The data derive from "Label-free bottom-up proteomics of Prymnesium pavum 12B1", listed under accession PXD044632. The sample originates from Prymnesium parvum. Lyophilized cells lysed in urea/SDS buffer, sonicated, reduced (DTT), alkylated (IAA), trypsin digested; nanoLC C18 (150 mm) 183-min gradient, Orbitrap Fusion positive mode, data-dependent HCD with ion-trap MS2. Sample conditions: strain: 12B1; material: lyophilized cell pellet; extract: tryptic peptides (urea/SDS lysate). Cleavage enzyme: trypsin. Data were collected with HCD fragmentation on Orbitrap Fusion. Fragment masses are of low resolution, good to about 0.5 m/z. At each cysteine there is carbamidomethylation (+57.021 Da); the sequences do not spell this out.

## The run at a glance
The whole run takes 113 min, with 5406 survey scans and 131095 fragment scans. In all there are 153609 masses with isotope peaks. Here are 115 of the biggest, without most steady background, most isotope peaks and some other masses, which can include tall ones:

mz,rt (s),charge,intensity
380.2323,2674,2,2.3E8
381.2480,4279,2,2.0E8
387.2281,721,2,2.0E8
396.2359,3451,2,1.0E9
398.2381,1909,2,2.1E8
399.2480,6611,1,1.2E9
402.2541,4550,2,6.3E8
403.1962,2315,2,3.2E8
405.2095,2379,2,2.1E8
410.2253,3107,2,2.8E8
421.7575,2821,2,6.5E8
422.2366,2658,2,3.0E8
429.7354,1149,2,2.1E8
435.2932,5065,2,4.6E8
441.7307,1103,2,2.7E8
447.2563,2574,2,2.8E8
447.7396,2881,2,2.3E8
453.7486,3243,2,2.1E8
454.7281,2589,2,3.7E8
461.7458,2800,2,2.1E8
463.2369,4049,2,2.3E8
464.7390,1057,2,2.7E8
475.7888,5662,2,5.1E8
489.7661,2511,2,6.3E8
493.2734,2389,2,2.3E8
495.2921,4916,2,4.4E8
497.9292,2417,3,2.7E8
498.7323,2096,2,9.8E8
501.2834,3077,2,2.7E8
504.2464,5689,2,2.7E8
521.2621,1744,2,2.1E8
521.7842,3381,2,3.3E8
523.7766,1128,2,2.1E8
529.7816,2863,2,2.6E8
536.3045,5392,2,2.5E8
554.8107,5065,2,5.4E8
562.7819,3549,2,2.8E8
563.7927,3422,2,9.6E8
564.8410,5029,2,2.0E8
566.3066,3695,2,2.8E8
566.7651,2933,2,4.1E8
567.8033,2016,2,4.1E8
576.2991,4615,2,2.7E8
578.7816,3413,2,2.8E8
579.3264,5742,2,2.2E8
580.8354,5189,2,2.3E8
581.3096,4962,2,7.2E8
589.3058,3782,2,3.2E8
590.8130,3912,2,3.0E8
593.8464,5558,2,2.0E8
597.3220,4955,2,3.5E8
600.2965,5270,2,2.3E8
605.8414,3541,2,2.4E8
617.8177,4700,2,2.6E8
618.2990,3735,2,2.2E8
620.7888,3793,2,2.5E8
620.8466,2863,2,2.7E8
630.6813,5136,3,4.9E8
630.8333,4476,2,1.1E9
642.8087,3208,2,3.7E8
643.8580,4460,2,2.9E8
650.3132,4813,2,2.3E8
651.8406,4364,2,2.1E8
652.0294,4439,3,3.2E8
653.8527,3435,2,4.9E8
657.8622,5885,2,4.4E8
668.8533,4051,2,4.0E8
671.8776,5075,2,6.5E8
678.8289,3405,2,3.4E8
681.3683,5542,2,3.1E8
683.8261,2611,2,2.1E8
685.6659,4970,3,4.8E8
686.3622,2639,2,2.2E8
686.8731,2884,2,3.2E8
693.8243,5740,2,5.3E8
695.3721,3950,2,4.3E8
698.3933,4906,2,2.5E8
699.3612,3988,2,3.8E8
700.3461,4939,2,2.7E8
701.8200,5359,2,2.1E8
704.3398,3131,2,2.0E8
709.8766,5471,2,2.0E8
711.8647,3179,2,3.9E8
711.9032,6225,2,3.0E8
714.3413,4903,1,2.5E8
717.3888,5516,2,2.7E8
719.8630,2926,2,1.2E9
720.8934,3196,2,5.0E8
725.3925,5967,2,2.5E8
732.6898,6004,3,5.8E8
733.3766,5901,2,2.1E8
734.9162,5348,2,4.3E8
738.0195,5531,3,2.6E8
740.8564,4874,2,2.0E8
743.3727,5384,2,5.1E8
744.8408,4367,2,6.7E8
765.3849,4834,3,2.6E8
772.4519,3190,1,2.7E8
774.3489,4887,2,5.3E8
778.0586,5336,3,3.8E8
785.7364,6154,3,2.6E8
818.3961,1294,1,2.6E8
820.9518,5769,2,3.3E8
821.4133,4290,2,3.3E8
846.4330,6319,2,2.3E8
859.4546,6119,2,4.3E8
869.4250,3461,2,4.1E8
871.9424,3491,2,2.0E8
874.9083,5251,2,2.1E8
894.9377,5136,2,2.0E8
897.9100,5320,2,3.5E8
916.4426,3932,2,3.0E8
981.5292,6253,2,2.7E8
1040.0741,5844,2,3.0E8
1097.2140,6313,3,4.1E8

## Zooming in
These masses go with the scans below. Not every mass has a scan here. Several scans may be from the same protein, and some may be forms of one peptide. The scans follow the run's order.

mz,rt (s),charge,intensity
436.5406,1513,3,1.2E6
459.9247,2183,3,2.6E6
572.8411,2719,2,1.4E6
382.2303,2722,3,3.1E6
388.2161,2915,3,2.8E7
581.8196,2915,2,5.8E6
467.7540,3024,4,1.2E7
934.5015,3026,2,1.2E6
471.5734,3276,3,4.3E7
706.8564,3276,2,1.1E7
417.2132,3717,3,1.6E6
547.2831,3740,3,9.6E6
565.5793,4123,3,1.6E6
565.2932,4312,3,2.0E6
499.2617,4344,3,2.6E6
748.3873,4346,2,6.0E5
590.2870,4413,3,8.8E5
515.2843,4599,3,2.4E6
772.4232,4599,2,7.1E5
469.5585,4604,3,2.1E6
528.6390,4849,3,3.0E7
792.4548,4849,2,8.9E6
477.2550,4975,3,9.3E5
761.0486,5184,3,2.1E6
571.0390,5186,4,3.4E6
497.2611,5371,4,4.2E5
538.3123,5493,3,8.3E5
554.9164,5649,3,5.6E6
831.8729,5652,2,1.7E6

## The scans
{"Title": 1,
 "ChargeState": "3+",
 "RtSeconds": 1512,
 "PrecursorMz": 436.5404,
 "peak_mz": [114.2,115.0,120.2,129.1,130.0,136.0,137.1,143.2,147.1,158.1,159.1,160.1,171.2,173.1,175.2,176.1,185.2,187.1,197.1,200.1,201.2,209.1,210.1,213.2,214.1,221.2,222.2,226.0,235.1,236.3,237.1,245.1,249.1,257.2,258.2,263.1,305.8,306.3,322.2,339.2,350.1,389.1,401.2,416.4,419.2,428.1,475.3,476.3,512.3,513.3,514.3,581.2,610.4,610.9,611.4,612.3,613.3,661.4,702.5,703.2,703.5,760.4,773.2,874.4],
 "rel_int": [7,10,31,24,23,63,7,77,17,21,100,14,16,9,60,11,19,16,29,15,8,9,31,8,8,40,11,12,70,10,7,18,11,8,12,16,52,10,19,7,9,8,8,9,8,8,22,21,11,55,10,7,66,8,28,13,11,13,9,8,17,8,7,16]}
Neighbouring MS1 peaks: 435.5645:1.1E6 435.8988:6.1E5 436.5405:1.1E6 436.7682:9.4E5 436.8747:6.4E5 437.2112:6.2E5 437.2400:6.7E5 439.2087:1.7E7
Annotation: {"175.2": "y1 +R", "475.3": "y4 +AQT", "610.9": "y10^2", "187.1": "b2 +SV", "158.1": "y1-NH3", "428.1": "y7-H2O^2", "159.1": "a2", "258.2": "y2-H2O or y6^3", "120.2": "immonium F"}
Proposed peptide: SVTFTCHAQTR
How sure: 35%
Protein: Vacuolar import/degradation Vid27 C-terminal domain-containing protein (AB1Y20_023467, A0AB34JGH0), if the peptide is right

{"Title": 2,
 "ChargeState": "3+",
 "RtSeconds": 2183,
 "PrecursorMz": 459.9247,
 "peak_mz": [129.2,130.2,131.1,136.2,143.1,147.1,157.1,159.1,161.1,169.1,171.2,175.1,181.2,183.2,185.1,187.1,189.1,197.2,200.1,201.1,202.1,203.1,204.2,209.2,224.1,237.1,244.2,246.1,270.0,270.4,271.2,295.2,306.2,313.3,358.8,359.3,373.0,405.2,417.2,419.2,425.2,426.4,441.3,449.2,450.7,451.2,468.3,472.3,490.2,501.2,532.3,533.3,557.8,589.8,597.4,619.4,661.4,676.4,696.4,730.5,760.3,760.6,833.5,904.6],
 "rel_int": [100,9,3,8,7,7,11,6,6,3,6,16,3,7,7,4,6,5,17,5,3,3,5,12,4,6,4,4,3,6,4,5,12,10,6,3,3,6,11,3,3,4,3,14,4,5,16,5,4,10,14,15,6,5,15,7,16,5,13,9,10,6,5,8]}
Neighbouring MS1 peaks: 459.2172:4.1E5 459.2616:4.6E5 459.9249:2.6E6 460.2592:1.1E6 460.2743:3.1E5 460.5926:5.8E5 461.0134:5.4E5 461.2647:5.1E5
Annotation: {"175.1": "y1 +R", "532.3": "y4 +PM[Oxidation]I", "661.4": "y5 +E", "760.3": "y6 +V", "449.2": "y7^2 +H", "533.3": "y9^2 +PA", "200.1": "b2 +AK", "313.3": "b3 +L", "359.3": "b7^2", "472.3": "b9^2 +EP", "417.2": "y3-H2O", "295.2": "b3-H2O", "157.1": "y1-H2O or b3^2"}
Proposed peptide: AKLPAHVEPM[Oxidation]IR
How sure: 99%
Protein: Citrate synthase (AB1Y20_017497, A0AB34JKF2)

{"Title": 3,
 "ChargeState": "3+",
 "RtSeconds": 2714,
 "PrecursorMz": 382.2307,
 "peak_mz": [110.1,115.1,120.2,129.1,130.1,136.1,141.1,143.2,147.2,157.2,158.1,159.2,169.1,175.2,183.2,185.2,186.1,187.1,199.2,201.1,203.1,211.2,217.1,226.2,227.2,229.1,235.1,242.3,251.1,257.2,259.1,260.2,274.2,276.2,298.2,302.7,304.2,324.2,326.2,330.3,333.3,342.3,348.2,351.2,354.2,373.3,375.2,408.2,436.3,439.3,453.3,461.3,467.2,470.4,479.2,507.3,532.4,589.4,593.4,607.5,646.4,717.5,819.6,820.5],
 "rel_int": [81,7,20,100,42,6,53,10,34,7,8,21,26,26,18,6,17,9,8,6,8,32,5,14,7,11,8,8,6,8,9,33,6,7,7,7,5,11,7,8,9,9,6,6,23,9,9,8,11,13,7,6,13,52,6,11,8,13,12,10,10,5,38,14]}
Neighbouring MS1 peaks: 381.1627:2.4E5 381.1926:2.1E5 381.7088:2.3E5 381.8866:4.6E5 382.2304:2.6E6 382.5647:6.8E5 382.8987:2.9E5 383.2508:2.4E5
Annotation: {"147.2": "y1 +K", "260.2": "y2 +L", "373.3": "y3 +L", "470.4": "y4 +P", "607.5": "y5 +H", "304.2": "y5^2", "169.1": "b2 +AP", "354.2": "b5 +AGG", "129.1": "y1-H2O", "589.4": "y5-H2O", "141.1": "a2", "110.1": "immonium H"}
Proposed peptide: APAGGALHPLLK
How sure: 99%
Protein: phenylalanine--tRNA ligase (AB1Y20_001327, A0AB34KAJ1)

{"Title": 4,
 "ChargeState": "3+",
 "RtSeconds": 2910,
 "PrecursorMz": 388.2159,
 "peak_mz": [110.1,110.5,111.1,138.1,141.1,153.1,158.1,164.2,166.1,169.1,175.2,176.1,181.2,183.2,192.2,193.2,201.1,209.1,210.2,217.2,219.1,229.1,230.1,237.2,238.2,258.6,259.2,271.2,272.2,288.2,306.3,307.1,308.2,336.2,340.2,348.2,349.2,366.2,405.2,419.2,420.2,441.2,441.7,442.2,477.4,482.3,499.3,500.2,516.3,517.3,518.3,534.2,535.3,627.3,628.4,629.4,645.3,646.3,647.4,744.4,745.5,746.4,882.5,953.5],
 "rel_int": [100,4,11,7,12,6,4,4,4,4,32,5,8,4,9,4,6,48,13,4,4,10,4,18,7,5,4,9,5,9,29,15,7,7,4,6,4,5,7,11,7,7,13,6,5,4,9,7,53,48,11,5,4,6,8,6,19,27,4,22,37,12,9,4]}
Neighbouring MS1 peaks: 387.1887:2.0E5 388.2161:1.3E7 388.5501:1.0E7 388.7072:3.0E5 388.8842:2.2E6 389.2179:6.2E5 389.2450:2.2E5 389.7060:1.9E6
Annotation: {"175.2": "y1 +R", "288.2": "y2 +I", "516.3": "y4 +PM", "645.3": "y5 +E", "441.7": "y7^2 +HV", "158.1": "y1-NH3", "271.2": "y2-NH3", "499.3": "y4-NH3", "627.3": "y5-H2O", "628.4": "y5-NH3", "183.2": "a2", "419.2": "y3 or b4", "744.4": "y6 or b7", "110.1": "immonium H"}
Proposed peptide: LPAHVEPMIR
How sure: 99%
Protein: Citrate synthase (AB1Y20_017497, A0AB34JKF2)

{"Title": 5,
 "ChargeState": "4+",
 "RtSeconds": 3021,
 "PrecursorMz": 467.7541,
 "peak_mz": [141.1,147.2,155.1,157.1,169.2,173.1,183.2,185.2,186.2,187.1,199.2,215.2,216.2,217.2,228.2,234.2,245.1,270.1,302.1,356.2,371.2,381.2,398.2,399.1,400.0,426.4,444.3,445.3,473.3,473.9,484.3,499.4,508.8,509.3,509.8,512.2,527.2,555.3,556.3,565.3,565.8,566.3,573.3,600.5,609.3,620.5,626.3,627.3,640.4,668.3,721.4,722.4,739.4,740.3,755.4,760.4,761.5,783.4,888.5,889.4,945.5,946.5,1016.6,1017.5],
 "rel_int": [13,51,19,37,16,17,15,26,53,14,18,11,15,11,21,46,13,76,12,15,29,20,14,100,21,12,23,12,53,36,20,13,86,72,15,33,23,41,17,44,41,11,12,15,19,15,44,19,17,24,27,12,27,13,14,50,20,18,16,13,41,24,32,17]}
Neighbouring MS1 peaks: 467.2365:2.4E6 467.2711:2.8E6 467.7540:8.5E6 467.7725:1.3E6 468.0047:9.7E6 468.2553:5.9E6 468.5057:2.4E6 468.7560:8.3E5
Annotation: {"147.2": "y1 +K", "234.2": "y2 +S", "444.3": "y4 +PL", "600.5": "y5 +R", "760.4": "y6 +C", "888.5": "y7 +Q", "945.5": "y8 +G", "473.3": "y8^2", "1016.6": "y9 +A", "508.8": "y9^2", "565.3": "y10^2 +L", "228.2": "b2 +VK", "626.3": "b6", "739.4": "b7 +I", "555.3": "b11^2", "216.2": "y2-H2O", "609.3": "b6-NH3", "721.4": "b7-H2O", "627.3": "b6 isotope", "740.3": "b7 isotope", "946.5": "y8 isotope", "1017.5": "y9 isotope"}
Proposed peptide: VKPGDEILAGQCRPLSK
How sure: 99%
Protein: Small ribosomal subunit protein uS17 (AB1Y20_013317, A0AB34IKV7)

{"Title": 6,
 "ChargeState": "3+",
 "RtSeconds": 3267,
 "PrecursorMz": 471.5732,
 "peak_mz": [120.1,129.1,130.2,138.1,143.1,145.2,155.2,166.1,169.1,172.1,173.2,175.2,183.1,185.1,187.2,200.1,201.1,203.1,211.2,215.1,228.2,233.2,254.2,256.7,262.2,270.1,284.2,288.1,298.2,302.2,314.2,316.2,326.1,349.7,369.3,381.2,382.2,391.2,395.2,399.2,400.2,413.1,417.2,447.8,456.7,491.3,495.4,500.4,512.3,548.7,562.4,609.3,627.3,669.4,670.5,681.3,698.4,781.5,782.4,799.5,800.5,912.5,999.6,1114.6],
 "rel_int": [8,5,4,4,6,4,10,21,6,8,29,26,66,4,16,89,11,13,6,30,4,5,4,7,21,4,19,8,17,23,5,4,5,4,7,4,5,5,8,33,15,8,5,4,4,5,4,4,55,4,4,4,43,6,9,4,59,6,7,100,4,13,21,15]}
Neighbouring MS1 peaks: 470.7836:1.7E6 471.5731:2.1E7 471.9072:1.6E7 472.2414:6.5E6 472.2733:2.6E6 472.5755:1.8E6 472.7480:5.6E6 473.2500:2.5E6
Annotation: {"175.2": "y1 +R", "262.2": "y2 +S", "399.2": "y3 +H", "512.3": "y4 +L", "256.7": "y4^2", "627.3": "y5 +D", "314.2": "y5^2", "698.4": "y6 +A", "799.5": "y7 +T", "912.5": "y8 +L", "456.7": "y8^2", "999.6": "y9 +S", "500.4": "y9^2", "1114.6": "y10 +D", "200.1": "b2 +AQ", "381.2": "y3-H2O", "382.2": "y3-NH3", "495.4": "y4-NH3", "609.3": "y5-H2O", "681.3": "y6-NH3", "781.5": "y7-H2O", "782.4": "y7-NH3", "183.1": "b2-NH3", "172.1": "a2", "800.5": "y7 isotope"}
Proposed peptide: AQVDSLTADLHSR
How sure: 99%
Protein: Citrate synthase (AB1Y20_017497, A0AB34JKF2)

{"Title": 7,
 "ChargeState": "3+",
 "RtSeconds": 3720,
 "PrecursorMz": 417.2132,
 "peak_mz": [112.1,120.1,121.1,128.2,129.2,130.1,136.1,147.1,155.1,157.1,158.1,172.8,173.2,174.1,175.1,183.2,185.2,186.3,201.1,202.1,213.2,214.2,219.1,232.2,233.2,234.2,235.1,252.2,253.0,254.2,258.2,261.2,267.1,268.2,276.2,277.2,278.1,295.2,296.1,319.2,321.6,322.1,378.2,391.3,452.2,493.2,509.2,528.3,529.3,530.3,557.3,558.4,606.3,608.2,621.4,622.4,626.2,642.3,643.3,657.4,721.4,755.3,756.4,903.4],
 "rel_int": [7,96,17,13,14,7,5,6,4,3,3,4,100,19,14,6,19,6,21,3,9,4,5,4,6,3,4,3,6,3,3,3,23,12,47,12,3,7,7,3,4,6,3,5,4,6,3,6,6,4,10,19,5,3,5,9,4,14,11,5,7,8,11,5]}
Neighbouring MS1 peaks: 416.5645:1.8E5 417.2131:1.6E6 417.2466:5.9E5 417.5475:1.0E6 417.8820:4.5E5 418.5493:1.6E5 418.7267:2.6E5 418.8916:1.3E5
Annotation: {"175.1": "y1 +R", "276.2": "y2 +T", "391.3": "y3 +D", "528.3": "y4 +H", "642.3": "y5 +N", "755.3": "y6 +L", "201.1": "b2 +TV", "157.1": "y1-H2O", "258.2": "y2-H2O", "183.2": "b2-H2O", "173.2": "a2", "120.1": "immonium F"}
Proposed peptide: TVFFLNHDTR
How sure: 99%
Protein: Vacuolar import/degradation Vid27 C-terminal domain-containing protein (AB1Y20_023467, A0AB34JGH0)

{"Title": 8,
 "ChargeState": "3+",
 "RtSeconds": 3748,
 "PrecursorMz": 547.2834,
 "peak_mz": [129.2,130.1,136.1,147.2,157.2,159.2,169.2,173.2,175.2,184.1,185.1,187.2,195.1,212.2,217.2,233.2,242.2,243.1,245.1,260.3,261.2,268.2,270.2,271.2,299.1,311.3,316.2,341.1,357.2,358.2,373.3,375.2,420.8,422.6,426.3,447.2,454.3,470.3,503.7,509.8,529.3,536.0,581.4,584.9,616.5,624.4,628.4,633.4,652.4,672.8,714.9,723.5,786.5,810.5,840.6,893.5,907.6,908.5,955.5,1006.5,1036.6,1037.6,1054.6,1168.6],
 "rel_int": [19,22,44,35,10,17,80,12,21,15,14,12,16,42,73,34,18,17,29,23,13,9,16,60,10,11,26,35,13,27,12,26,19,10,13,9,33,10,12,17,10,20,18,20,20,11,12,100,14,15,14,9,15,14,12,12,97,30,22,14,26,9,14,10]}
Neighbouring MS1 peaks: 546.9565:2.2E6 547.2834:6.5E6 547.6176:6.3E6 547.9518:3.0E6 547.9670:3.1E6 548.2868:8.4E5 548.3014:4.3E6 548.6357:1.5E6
Annotation: {"147.2": "y1 +K", "260.3": "y2 +L", "373.3": "y3 +L", "187.2": "y3^2", "529.3": "y5 +GV", "616.5": "y6 +S", "840.6": "y8 +SH", "420.8": "y8^2", "955.5": "y9 +D", "1054.6": "y10 +V", "633.4": "y12^2 +PN", "714.9": "y13^2 +Y", "212.2": "b2 +NP", "375.2": "b3 +Y", "130.1": "y1-NH3", "195.1": "b2-NH3", "357.2": "b3-H2O", "358.2": "b3-NH3", "1006.5": "b9-H2O", "184.1": "a2", "454.3": "b4-H2O or y4-H2O", "584.9": "y11^2 or b11^2", "1168.6": "y11 or b11", "136.1": "immonium Y"}
Proposed peptide: NPYPNVDSHSGVLLK
How sure: 99%
Protein: Citrate synthase (AB1Y20_017497, A0AB34JKF2)

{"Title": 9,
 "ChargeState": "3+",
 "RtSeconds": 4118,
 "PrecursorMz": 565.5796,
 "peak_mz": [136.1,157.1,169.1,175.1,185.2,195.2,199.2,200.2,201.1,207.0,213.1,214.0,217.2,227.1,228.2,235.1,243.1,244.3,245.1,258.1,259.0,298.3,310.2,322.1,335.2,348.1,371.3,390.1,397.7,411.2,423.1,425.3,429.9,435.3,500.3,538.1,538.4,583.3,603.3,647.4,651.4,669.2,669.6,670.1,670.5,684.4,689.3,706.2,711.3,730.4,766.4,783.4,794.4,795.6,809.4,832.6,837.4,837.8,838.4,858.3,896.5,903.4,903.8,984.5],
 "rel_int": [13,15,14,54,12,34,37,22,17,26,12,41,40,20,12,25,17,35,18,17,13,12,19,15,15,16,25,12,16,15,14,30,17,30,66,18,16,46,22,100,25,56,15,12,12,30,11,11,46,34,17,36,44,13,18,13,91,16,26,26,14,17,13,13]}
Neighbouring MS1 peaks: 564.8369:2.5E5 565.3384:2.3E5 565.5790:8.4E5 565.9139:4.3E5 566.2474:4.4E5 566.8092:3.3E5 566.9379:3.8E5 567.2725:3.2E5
Annotation: {"175.1": "y1 +R", "322.1": "y2 +M[Oxidation]", "435.3": "y3 +L", "711.3": "y5 +M[Oxidation]E", "858.3": "y6 +F", "429.9": "y6^2", "669.2": "b6", "335.2": "b6^2", "766.4": "b7 +P", "837.4": "b8 +A", "984.5": "b9 +F", "157.1": "y1-H2O", "227.1": "b2-H2O", "217.2": "a2"}
Proposed peptide: MLGHDDPAFM[Oxidation]ELM[Oxidation]R
How sure: 99%
Protein: Citrate synthase (AB1Y20_017497, A0AB34JKF2)

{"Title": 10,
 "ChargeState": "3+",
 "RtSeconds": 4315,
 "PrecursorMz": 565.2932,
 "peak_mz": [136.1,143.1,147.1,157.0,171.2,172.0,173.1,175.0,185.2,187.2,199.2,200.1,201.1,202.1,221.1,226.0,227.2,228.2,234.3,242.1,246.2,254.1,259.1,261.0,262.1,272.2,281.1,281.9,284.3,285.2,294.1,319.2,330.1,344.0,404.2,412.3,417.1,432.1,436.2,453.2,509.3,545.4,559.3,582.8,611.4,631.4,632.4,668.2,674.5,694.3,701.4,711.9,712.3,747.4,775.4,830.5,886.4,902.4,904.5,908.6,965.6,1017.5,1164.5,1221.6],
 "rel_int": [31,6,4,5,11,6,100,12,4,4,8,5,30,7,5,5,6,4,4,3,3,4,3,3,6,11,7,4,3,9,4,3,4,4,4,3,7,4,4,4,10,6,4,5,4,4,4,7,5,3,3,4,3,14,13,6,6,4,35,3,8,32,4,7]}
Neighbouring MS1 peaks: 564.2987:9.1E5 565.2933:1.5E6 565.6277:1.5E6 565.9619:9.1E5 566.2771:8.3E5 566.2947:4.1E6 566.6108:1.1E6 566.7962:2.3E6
Annotation: {"175.0": "y1 +R", "545.4": "y4 +KLE", "775.4": "y6 +TE", "904.5": "y7 +E", "1017.5": "y8 +I", "509.3": "y8^2", "1164.5": "y9 +F", "582.8": "y9^2", "1221.6": "y10 +G", "611.4": "y10^2", "711.9": "y12^2 +SN", "747.4": "y13^2 +A", "201.1": "b2 +SL", "272.2": "b3 +A", "886.4": "y7-H2O", "254.1": "b3-H2O", "171.2": "b4-H2O^2", "902.4": "b9-NH3", "173.1": "a2"}
Proposed peptide: SLASNGFIETEKLER
How sure: 99%
Protein: phenylalanine--tRNA ligase (AB1Y20_001327, A0AB34KAJ1)

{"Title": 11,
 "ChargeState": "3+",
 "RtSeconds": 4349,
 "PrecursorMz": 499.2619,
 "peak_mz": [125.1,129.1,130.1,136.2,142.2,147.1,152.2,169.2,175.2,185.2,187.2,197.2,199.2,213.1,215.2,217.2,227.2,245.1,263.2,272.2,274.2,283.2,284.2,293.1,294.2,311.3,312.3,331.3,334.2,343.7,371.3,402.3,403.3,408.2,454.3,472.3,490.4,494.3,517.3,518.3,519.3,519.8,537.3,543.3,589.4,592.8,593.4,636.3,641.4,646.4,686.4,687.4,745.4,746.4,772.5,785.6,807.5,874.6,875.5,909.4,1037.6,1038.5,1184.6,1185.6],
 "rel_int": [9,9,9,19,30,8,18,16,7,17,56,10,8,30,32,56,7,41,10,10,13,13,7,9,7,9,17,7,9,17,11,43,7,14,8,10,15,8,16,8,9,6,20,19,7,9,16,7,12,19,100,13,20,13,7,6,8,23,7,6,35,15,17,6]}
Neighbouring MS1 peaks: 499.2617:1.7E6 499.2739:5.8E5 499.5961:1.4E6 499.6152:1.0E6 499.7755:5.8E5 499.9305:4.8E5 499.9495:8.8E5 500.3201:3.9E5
Annotation: {"147.1": "y1 +K", "152.2": "y2^2 +R", "402.3": "y3 +V", "517.3": "y4 +D", "646.4": "y5 +E", "745.4": "y6 +V", "874.6": "y7 +E", "1037.6": "y8 +Y", "519.3": "y8^2", "1184.6": "y9 +F", "592.8": "y9^2", "641.4": "y10^2 +P", "215.2": "b2 +LT", "312.3": "b3 +P", "490.4": "b8^2", "129.1": "y1-H2O", "197.2": "b2-H2O", "187.2": "a2", "136.2": "immonium Y", "403.3": "y3 isotope", "746.4": "y6 isotope", "875.5": "y7 isotope", "1038.5": "y8 isotope", "1185.6": "y9 isotope"}
Proposed peptide: LTPFYEVEDVRK
How sure: 99%
Protein: Peptidase M20 dimerisation domain-containing protein (AB1Y20_004165, A0AB34J9Q2)

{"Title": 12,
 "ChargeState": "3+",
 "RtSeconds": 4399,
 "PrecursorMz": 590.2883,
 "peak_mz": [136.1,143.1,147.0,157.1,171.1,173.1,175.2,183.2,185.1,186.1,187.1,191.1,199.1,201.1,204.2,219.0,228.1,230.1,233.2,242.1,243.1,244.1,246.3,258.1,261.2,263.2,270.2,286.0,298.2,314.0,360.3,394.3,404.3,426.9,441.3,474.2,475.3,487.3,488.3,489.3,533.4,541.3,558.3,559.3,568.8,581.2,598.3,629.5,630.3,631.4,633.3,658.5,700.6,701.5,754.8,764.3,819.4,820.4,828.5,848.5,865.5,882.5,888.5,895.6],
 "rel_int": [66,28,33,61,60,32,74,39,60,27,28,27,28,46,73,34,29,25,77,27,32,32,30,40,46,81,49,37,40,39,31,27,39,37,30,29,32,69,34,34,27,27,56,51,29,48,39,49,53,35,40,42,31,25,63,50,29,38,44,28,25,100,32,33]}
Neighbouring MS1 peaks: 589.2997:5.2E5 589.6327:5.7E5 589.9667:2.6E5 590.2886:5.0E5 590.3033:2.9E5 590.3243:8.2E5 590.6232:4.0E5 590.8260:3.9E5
Annotation: none made
Proposed peptide: no confident match

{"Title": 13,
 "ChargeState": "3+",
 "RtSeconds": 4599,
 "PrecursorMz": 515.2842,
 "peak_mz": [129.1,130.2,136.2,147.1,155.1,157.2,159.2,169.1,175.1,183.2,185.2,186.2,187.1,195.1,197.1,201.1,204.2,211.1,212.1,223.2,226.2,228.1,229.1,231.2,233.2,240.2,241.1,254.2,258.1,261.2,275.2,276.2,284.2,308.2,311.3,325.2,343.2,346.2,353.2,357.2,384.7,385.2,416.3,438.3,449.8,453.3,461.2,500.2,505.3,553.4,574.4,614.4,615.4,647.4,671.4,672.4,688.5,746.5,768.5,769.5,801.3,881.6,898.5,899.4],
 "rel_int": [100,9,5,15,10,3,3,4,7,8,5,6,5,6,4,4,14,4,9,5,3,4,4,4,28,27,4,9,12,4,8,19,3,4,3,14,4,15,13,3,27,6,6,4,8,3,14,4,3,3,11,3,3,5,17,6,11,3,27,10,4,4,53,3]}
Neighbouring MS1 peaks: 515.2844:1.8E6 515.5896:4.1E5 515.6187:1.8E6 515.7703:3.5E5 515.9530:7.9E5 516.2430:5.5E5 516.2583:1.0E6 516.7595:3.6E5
Annotation: {"147.1": "y1 +K", "204.2": "y2 +G", "275.2": "y3 +A", "346.2": "y4 +A", "461.2": "y5 +D", "574.4": "y6 +L", "688.5": "y7 +N", "898.5": "y9 +PL", "449.8": "y9^2", "258.1": "b2 +EQ", "129.1": "y1-H2O", "240.2": "b2-H2O", "353.2": "b3-H2O", "343.2": "a3", "899.4": "y9 isotope"}
Proposed peptide: EQIFKPLNLDAAGK
How sure: 99%
Protein: phenylalanine--tRNA ligase (AB1Y20_001327, A0AB34KAJ1)

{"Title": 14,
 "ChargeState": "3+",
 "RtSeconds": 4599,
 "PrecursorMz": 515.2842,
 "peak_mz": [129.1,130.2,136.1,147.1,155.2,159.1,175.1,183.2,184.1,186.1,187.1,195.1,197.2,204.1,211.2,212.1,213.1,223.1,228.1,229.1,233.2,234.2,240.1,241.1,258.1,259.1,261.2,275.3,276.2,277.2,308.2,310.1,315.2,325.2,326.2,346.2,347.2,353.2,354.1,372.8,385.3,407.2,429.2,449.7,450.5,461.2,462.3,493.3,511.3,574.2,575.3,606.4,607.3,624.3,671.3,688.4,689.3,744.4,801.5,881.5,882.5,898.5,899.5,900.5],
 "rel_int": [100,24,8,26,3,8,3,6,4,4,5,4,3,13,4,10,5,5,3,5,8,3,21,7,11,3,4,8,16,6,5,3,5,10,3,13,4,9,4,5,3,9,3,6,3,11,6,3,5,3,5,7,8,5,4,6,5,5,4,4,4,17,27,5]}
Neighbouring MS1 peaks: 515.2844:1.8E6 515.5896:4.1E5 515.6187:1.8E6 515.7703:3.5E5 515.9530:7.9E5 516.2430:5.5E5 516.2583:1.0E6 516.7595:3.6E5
Same precursor as scan 13 and at about the same time. Shared peaks include that scan's y2, y3, y4, y5, y6, y7, y9 and y9^2.
Annotation: {"147.1": "y1 +K", "204.1": "y2 +G", "275.3": "y3 +A", "346.2": "y4 +A", "461.2": "y5 +D", "574.2": "y6 +L", "688.4": "y7 +N", "801.5": "y8 +L", "898.5": "y9 +P", "449.7": "y9^2", "258.1": "b2 +EQ", "129.1": "y1-H2O", "240.1": "b2-H2O", "353.2": "b3-H2O"}
Proposed peptide: EQIFKPLNLDAAGK
How sure: 99%
Protein: phenylalanine--tRNA ligase (AB1Y20_001327, A0AB34KAJ1)

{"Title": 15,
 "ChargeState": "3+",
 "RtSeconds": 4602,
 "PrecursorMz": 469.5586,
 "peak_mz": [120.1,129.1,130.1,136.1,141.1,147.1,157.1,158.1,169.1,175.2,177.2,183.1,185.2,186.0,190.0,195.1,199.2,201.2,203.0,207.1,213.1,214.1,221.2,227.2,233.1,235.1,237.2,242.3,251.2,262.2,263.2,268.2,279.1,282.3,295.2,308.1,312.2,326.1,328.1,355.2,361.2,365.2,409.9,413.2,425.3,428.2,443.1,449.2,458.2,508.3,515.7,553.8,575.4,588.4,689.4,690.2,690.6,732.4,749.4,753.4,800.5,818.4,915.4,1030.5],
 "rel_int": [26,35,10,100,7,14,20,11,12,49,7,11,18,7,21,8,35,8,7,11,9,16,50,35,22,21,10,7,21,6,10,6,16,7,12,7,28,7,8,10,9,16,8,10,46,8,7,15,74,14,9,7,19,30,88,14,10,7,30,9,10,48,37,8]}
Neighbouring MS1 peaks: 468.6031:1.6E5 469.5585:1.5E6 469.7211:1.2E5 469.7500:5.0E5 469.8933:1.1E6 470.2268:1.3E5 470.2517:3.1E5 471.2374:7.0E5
Annotation: {"175.2": "y1 +R", "312.2": "y2 +H", "425.3": "y3 +L", "588.4": "y4 +Y", "689.4": "y5 +T", "818.4": "y6 +E", "409.9": "y6^2", "915.4": "y7 +P", "458.2": "y7^2", "1030.5": "y8 +D", "515.7": "y8^2", "214.1": "b3 +GGV", "157.1": "y1-H2O or y2^2", "295.2": "b6^2 or y2-NH3", "136.1": "immonium Y", "690.2": "y5 isotope"}
Proposed peptide: GGVYDPETYLHR
How sure: 99%
Protein: RNA helicase (AB1Y20_022348, A0AB34JFY1)

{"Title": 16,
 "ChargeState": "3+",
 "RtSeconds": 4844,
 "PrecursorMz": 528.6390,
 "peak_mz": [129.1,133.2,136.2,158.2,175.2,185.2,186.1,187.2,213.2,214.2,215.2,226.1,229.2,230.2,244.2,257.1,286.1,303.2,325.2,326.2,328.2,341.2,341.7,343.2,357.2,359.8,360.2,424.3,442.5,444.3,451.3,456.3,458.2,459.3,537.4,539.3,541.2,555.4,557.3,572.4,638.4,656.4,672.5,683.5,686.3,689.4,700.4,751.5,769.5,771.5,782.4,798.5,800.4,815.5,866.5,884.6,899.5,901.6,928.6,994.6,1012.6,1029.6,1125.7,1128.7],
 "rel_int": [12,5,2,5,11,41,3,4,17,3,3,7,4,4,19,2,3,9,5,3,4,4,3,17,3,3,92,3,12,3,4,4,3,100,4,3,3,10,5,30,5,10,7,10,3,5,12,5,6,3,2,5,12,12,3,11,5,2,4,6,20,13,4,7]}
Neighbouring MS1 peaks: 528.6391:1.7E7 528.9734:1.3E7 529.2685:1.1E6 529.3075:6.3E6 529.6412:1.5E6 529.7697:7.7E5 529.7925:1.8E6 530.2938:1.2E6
Annotation: {"175.2": "y1 +R", "303.2": "y3 +GA", "360.2": "y4 +G", "459.3": "y5 +V", "230.2": "y5^2", "572.4": "y6 +L", "700.4": "y7 +Q", "815.5": "y8 +D", "928.6": "y9 +I", "1029.6": "y10 +T", "1128.7": "y11 +V", "686.3": "y13^2 +DK", "213.2": "b2 +IV", "328.2": "b3 +D", "456.3": "b4 +K", "555.4": "b5 +V", "656.4": "b6 +T", "769.5": "b7 +I", "884.6": "b8 +D", "1012.6": "b9 +Q", "1125.7": "b10 +L", "158.2": "y1-NH3", "286.1": "y3-NH3", "343.2": "y4-NH3", "683.5": "y7-NH3", "537.4": "b5-H2O", "638.4": "b6-H2O", "751.5": "b7-H2O", "866.5": "b8-H2O", "994.6": "b9-H2O", "185.2": "a2"}
Proposed peptide: IVDKVTIDQLVGGAR
How sure: 99%
Protein: Citrate synthase (AB1Y20_017497, A0AB34JKF2)

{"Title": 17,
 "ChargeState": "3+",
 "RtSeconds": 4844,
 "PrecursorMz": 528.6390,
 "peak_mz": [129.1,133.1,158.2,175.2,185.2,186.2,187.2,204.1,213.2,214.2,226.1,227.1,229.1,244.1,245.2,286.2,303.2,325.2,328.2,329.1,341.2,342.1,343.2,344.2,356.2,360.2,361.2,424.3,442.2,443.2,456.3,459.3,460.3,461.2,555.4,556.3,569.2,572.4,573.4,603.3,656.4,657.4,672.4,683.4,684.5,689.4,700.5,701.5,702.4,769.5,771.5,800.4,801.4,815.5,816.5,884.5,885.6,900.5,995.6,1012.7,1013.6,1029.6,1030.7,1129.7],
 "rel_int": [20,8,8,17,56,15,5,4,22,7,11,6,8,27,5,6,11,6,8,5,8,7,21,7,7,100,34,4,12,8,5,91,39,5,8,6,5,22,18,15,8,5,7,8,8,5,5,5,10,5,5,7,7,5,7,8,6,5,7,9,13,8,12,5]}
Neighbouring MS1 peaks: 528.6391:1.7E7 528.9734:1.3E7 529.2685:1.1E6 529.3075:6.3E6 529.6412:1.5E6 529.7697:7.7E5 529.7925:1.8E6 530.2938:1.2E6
The same precursor as scan 16 and at about the same time. Recurring here: that scan's y1, y3, y4, y5, y6, y7, y8 and y10.
Annotation: {"175.2": "y1 +R", "303.2": "y3 +GA", "360.2": "y4 +G", "459.3": "y5 +V", "572.4": "y6 +L", "700.5": "y7 +Q", "815.5": "y8 +D", "1029.6": "y10 +TI", "213.2": "b2 +IV", "328.2": "b3 +D", "456.3": "b4 +K", "555.4": "b5 +V", "656.4": "b6 +T", "769.5": "b7 +I", "884.5": "b8 +D", "1012.7": "b9 +Q", "158.2": "y1-NH3", "286.2": "y3-NH3", "343.2": "y4-NH3", "442.2": "y5-NH3", "683.4": "y7-NH3", "995.6": "b9-NH3", "185.2": "a2", "361.2": "y4 isotope", "460.3": "y5 isotope"}
Proposed peptide: IVDKVTIDQLVGGAR
How sure: 99%
Protein: Citrate synthase (AB1Y20_017497, A0AB34JKF2)

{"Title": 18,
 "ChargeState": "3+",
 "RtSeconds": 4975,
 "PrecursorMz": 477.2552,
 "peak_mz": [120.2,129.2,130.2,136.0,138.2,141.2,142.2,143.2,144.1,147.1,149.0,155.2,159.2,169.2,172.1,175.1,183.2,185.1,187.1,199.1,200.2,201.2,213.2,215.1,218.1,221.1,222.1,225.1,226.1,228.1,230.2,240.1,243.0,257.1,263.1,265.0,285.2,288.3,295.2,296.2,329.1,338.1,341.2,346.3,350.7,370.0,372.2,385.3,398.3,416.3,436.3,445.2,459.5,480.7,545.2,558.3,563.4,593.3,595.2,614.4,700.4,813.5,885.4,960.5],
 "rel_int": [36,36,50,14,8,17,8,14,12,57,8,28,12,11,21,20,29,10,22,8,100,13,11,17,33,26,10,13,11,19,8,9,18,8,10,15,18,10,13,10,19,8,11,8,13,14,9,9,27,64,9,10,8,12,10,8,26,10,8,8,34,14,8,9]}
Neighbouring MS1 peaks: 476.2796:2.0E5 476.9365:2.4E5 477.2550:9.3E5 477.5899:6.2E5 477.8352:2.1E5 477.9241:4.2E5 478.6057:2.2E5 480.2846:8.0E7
Annotation: {"147.1": "y1 +K", "218.1": "y2 +A", "416.3": "y4 +PT", "563.4": "y5 +F", "700.4": "y6 +H", "350.7": "y6^2", "813.5": "y7 +L", "960.5": "y8 +F", "480.7": "y8^2", "228.1": "b2 +NL", "129.2": "y1-H2O", "200.2": "a2 or y2-H2O", "398.3": "y4-H2O or y7-H2O^2", "120.2": "immonium F"}
Proposed peptide: NLNGAFLHFPTAK
How sure: 99%
Protein: Thymidylate synthase (AB1Y20_015531, A0AB34K397)

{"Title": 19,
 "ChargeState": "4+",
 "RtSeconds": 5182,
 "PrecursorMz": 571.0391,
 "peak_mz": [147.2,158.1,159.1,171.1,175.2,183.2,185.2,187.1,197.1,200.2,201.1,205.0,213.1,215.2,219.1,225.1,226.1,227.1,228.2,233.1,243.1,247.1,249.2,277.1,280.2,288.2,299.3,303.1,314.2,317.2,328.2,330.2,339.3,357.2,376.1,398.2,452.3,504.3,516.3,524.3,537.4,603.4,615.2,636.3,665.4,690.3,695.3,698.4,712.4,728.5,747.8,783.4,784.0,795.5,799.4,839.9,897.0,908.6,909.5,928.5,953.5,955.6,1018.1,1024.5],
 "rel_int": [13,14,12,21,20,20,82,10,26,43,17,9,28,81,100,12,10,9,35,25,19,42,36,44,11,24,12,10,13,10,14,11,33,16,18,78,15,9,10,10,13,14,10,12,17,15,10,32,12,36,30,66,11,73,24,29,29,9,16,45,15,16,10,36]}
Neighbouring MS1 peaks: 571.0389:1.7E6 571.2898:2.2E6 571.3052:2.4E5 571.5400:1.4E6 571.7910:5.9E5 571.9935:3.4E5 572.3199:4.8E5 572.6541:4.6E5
Annotation: {"147.2": "y1 +K", "303.1": "y2 +R", "537.4": "y4 +AY", "665.4": "y5 +Q", "909.5": "y7 +ED", "1024.5": "y8 +D", "690.3": "y11^2 +LNK", "747.8": "y12^2 +D", "783.4": "y13^2 +A", "839.9": "y14^2 +L", "897.0": "y15^2 +N", "953.5": "y16^2 +I", "636.3": "y16^3", "1018.1": "y17^2 +E", "247.1": "b2 +VF", "376.1": "b3 +E", "603.4": "b5 +IN", "908.6": "b16^2", "698.4": "b6-H2O", "219.1": "a2"}
Proposed peptide: VFEINLADLNKDEDQAYRK
How sure: 99%
Protein: Small ribosomal subunit protein eS1 (AB1Y20_008454, A0AB34IT31)

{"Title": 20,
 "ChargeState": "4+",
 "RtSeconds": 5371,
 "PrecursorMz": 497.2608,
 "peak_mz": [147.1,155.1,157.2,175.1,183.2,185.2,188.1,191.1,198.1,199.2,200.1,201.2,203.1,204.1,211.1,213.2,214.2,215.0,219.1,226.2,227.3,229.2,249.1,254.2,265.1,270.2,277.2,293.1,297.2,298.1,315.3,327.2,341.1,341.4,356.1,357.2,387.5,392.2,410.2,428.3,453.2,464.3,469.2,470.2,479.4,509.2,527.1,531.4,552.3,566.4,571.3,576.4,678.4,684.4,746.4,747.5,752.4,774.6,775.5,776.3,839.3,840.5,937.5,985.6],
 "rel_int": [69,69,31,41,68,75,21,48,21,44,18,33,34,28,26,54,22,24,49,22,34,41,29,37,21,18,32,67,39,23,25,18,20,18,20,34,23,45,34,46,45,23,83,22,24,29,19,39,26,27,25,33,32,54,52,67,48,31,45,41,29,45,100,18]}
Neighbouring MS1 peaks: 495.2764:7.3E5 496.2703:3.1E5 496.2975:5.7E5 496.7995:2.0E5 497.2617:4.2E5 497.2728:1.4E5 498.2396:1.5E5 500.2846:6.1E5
Annotation: {"147.1": "y1 +K", "204.1": "y2 +G", "341.1": "y3 +H", "571.3": "y5 +TE", "684.4": "y6 +L", "840.5": "y8 +GV", "937.5": "y9 +P", "469.2": "y9^2", "357.2": "y10^3 +M", "213.2": "b2 +LV", "327.2": "b3 +N", "428.3": "b4 +T", "185.2": "a2"}
Proposed peptide: LVNTVYEVMPGVLTEHGK
How sure: 99%
Protein: Citrate synthase (AB1Y20_017497, A0AB34JKF2)

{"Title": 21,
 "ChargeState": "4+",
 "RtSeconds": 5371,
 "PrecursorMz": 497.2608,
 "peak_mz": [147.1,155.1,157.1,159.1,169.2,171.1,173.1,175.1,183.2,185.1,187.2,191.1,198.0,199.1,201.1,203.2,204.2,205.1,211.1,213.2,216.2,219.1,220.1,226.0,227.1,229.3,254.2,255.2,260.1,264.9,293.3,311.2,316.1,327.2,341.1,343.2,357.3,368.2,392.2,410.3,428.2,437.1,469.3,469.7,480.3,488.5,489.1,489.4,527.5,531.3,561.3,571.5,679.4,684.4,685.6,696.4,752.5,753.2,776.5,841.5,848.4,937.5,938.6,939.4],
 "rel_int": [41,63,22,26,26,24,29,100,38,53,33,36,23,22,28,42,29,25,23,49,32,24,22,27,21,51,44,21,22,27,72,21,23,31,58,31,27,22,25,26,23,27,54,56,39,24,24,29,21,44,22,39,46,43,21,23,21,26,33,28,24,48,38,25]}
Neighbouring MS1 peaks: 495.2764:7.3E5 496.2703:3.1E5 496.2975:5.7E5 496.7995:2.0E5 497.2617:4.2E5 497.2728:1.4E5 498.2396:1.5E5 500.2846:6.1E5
The same precursor as scan 20 and at about the same time. Recurring here: that scan's b2, b3, b4, y1, y3, y6, y9 and y9^2.
Annotation: {"147.1": "y1 +K", "341.1": "y3 +HG", "171.1": "y3^2", "684.4": "y6 +LTE", "392.2": "y7^2 +V", "937.5": "y9 +PG", "469.7": "y9^2", "213.2": "b2 +LV", "327.2": "b3 +N", "428.2": "b4 +T", "185.1": "a2", "410.3": "b4-H2O or b7^2"}
Proposed peptide: LVNTVYEVMPGVLTEHGK
How sure: 99%
Protein: Citrate synthase (AB1Y20_017497, A0AB34JKF2)

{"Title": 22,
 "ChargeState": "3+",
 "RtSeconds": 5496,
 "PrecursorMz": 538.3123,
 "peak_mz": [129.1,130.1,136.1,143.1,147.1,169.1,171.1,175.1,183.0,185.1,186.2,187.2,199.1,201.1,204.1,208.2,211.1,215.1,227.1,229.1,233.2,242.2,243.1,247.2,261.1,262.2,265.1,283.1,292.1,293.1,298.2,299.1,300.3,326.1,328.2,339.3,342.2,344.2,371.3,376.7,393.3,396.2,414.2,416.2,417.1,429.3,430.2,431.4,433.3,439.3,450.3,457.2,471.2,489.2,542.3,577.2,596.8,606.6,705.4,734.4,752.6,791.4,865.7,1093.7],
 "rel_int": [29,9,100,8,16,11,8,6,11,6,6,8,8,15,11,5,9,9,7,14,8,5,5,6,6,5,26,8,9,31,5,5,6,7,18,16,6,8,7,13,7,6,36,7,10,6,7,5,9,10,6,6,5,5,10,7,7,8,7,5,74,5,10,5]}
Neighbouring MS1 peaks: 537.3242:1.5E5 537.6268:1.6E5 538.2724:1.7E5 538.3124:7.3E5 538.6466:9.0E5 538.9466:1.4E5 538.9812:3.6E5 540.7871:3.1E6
Annotation: {"147.1": "y1 +K", "204.1": "y2 +G", "414.2": "y4 +PI", "542.3": "y5 +K", "328.2": "y6^2 +L", "752.6": "y7 +P", "376.7": "y7^2", "865.7": "y8 +L", "433.3": "y8^2", "1093.7": "y10 +DL", "129.1": "b2 +GA", "292.1": "b3 +Y", "211.1": "b4^2 +E", "705.4": "b13^2", "186.2": "y2-H2O", "300.3": "y3-NH3", "396.2": "y4-H2O", "136.1": "immonium Y"}
Proposed peptide: GAYEVDLLPLKPIGK
How sure: 99%
Protein: Guanylate kinase-like domain-containing protein (AB1Y20_013021, A0AB34IK85)

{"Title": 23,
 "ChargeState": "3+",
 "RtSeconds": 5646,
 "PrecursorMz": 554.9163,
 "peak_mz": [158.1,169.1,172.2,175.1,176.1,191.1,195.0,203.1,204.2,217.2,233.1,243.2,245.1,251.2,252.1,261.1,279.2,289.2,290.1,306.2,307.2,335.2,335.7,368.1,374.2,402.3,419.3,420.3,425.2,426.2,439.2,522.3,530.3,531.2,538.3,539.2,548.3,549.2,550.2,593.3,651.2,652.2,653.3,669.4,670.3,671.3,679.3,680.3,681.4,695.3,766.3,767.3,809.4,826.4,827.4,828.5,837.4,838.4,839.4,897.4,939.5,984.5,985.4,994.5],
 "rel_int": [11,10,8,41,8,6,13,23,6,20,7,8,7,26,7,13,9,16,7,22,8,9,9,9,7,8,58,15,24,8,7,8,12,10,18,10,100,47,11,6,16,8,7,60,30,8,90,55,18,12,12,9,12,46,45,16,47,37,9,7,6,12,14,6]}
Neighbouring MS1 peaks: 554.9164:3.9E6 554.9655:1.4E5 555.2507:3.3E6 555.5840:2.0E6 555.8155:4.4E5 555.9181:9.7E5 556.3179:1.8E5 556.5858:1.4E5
Relative to scan 9, the neutral mass is about 31.99 Da lighter. Recurring here: that scan's b6, b6^2, b7, b8, b9 and y1. Shifted by that mass: that scan's y5 to 679.3, y6 to 826.4.
Annotation: {"175.1": "y1 +R", "306.2": "y2 +M", "419.3": "y3 +L", "548.3": "y4 +E", "679.3": "y5 +M", "826.4": "y6 +F", "897.4": "y7 +A", "994.5": "y8 +P", "245.1": "b2 +ML", "439.2": "b4 +GH", "669.4": "b6 +DD", "335.2": "b6^2", "766.3": "b7 +P", "837.4": "b8 +A", "984.5": "b9 +F", "158.1": "y1-NH3", "289.2": "y2-NH3", "402.3": "y3-NH3", "530.3": "y4-H2O", "809.4": "y6-NH3", "651.2": "b6-H2O", "217.2": "a2", "420.3": "y3 isotope", "549.2": "y4 isotope", "652.2": "b6-H2O isotope", "670.3": "b6 isotope"}
Proposed peptide: MLGHDDPAFMELMR
How sure: 99%
Protein: Citrate synthase (AB1Y20_017497, A0AB34JKF2)

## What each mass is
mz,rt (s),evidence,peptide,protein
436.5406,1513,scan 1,SVTFTCHAQTR (only a guess),"Vacuolar import/degradation Vid27 C-terminal domain-containing protein (A0AB34JGH0), if the peptide is right"
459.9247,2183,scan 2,AKLPAHVEPM[Oxidation]IR,Citrate synthase (A0AB34JKF2)
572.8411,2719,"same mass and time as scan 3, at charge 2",APAGGALHPLLK,phenylalanine--tRNA ligase (A0AB34KAJ1)
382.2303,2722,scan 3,APAGGALHPLLK,phenylalanine--tRNA ligase (A0AB34KAJ1)
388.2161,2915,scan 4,LPAHVEPMIR,Citrate synthase (A0AB34JKF2)
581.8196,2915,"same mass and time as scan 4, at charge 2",LPAHVEPMIR,Citrate synthase (A0AB34JKF2)
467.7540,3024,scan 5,VKPGDEILAGQCRPLSK,Small ribosomal subunit protein uS17 (A0AB34IKV7)
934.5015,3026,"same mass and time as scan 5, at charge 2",VKPGDEILAGQCRPLSK,Small ribosomal subunit protein uS17 (A0AB34IKV7)
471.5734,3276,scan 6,AQVDSLTADLHSR,Citrate synthase (A0AB34JKF2)
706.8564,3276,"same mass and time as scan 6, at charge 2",AQVDSLTADLHSR,Citrate synthase (A0AB34JKF2)
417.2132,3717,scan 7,TVFFLNHDTR,Vacuolar import/degradation Vid27 C-terminal domain-containing protein (A0AB34JGH0)
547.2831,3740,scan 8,NPYPNVDSHSGVLLK,Citrate synthase (A0AB34JKF2)
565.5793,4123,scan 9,MLGHDDPAFM[Oxidation]ELM[Oxidation]R,Citrate synthase (A0AB34JKF2)
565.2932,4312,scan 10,SLASNGFIETEKLER,phenylalanine--tRNA ligase (A0AB34KAJ1)
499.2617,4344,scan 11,LTPFYEVEDVRK,Peptidase M20 dimerisation domain-containing protein (A0AB34J9Q2)
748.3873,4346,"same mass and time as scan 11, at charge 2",LTPFYEVEDVRK,Peptidase M20 dimerisation domain-containing protein (A0AB34J9Q2)
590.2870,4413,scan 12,unknown,-
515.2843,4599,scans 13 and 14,EQIFKPLNLDAAGK,phenylalanine--tRNA ligase (A0AB34KAJ1)
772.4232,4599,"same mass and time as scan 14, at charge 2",EQIFKPLNLDAAGK,phenylalanine--tRNA ligase (A0AB34KAJ1)
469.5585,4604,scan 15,GGVYDPETYLHR,RNA helicase (A0AB34JFY1)
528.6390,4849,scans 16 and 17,IVDKVTIDQLVGGAR,Citrate synthase (A0AB34JKF2)
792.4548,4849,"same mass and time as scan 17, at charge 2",IVDKVTIDQLVGGAR,Citrate synthase (A0AB34JKF2)
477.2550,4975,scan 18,NLNGAFLHFPTAK,Thymidylate synthase (A0AB34K397)
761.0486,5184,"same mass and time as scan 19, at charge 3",VFEINLADLNKDEDQAYRK,Small ribosomal subunit protein eS1 (A0AB34IT31)
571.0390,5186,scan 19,VFEINLADLNKDEDQAYRK,Small ribosomal subunit protein eS1 (A0AB34IT31)
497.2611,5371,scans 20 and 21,LVNTVYEVMPGVLTEHGK,Citrate synthase (A0AB34JKF2)
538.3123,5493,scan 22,GAYEVDLLPLKPIGK,Guanylate kinase-like domain-containing protein (A0AB34IK85)
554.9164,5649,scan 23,MLGHDDPAFMELMR,Citrate synthase (A0AB34JKF2)
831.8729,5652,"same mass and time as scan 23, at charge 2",MLGHDDPAFMELMR,Citrate synthase (A0AB34JKF2)

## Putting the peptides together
- Scans 2, 4, 6, 8, 9, 16, 17, 20, 21 and 23: 7 peptides of Citrate synthase (AB1Y20_017497, A0AB34JKF2). These scans cover residues 60-74, 135-159, 245-258, 381-398 and 401-415 of its 474 residues.
- Scans 3, 10, 13 and 14: 3 peptides of phenylalanine--tRNA ligase (AB1Y20_001327, A0AB34KAJ1). These scans cover residues 123-137 and 285-310 of its 591 residues.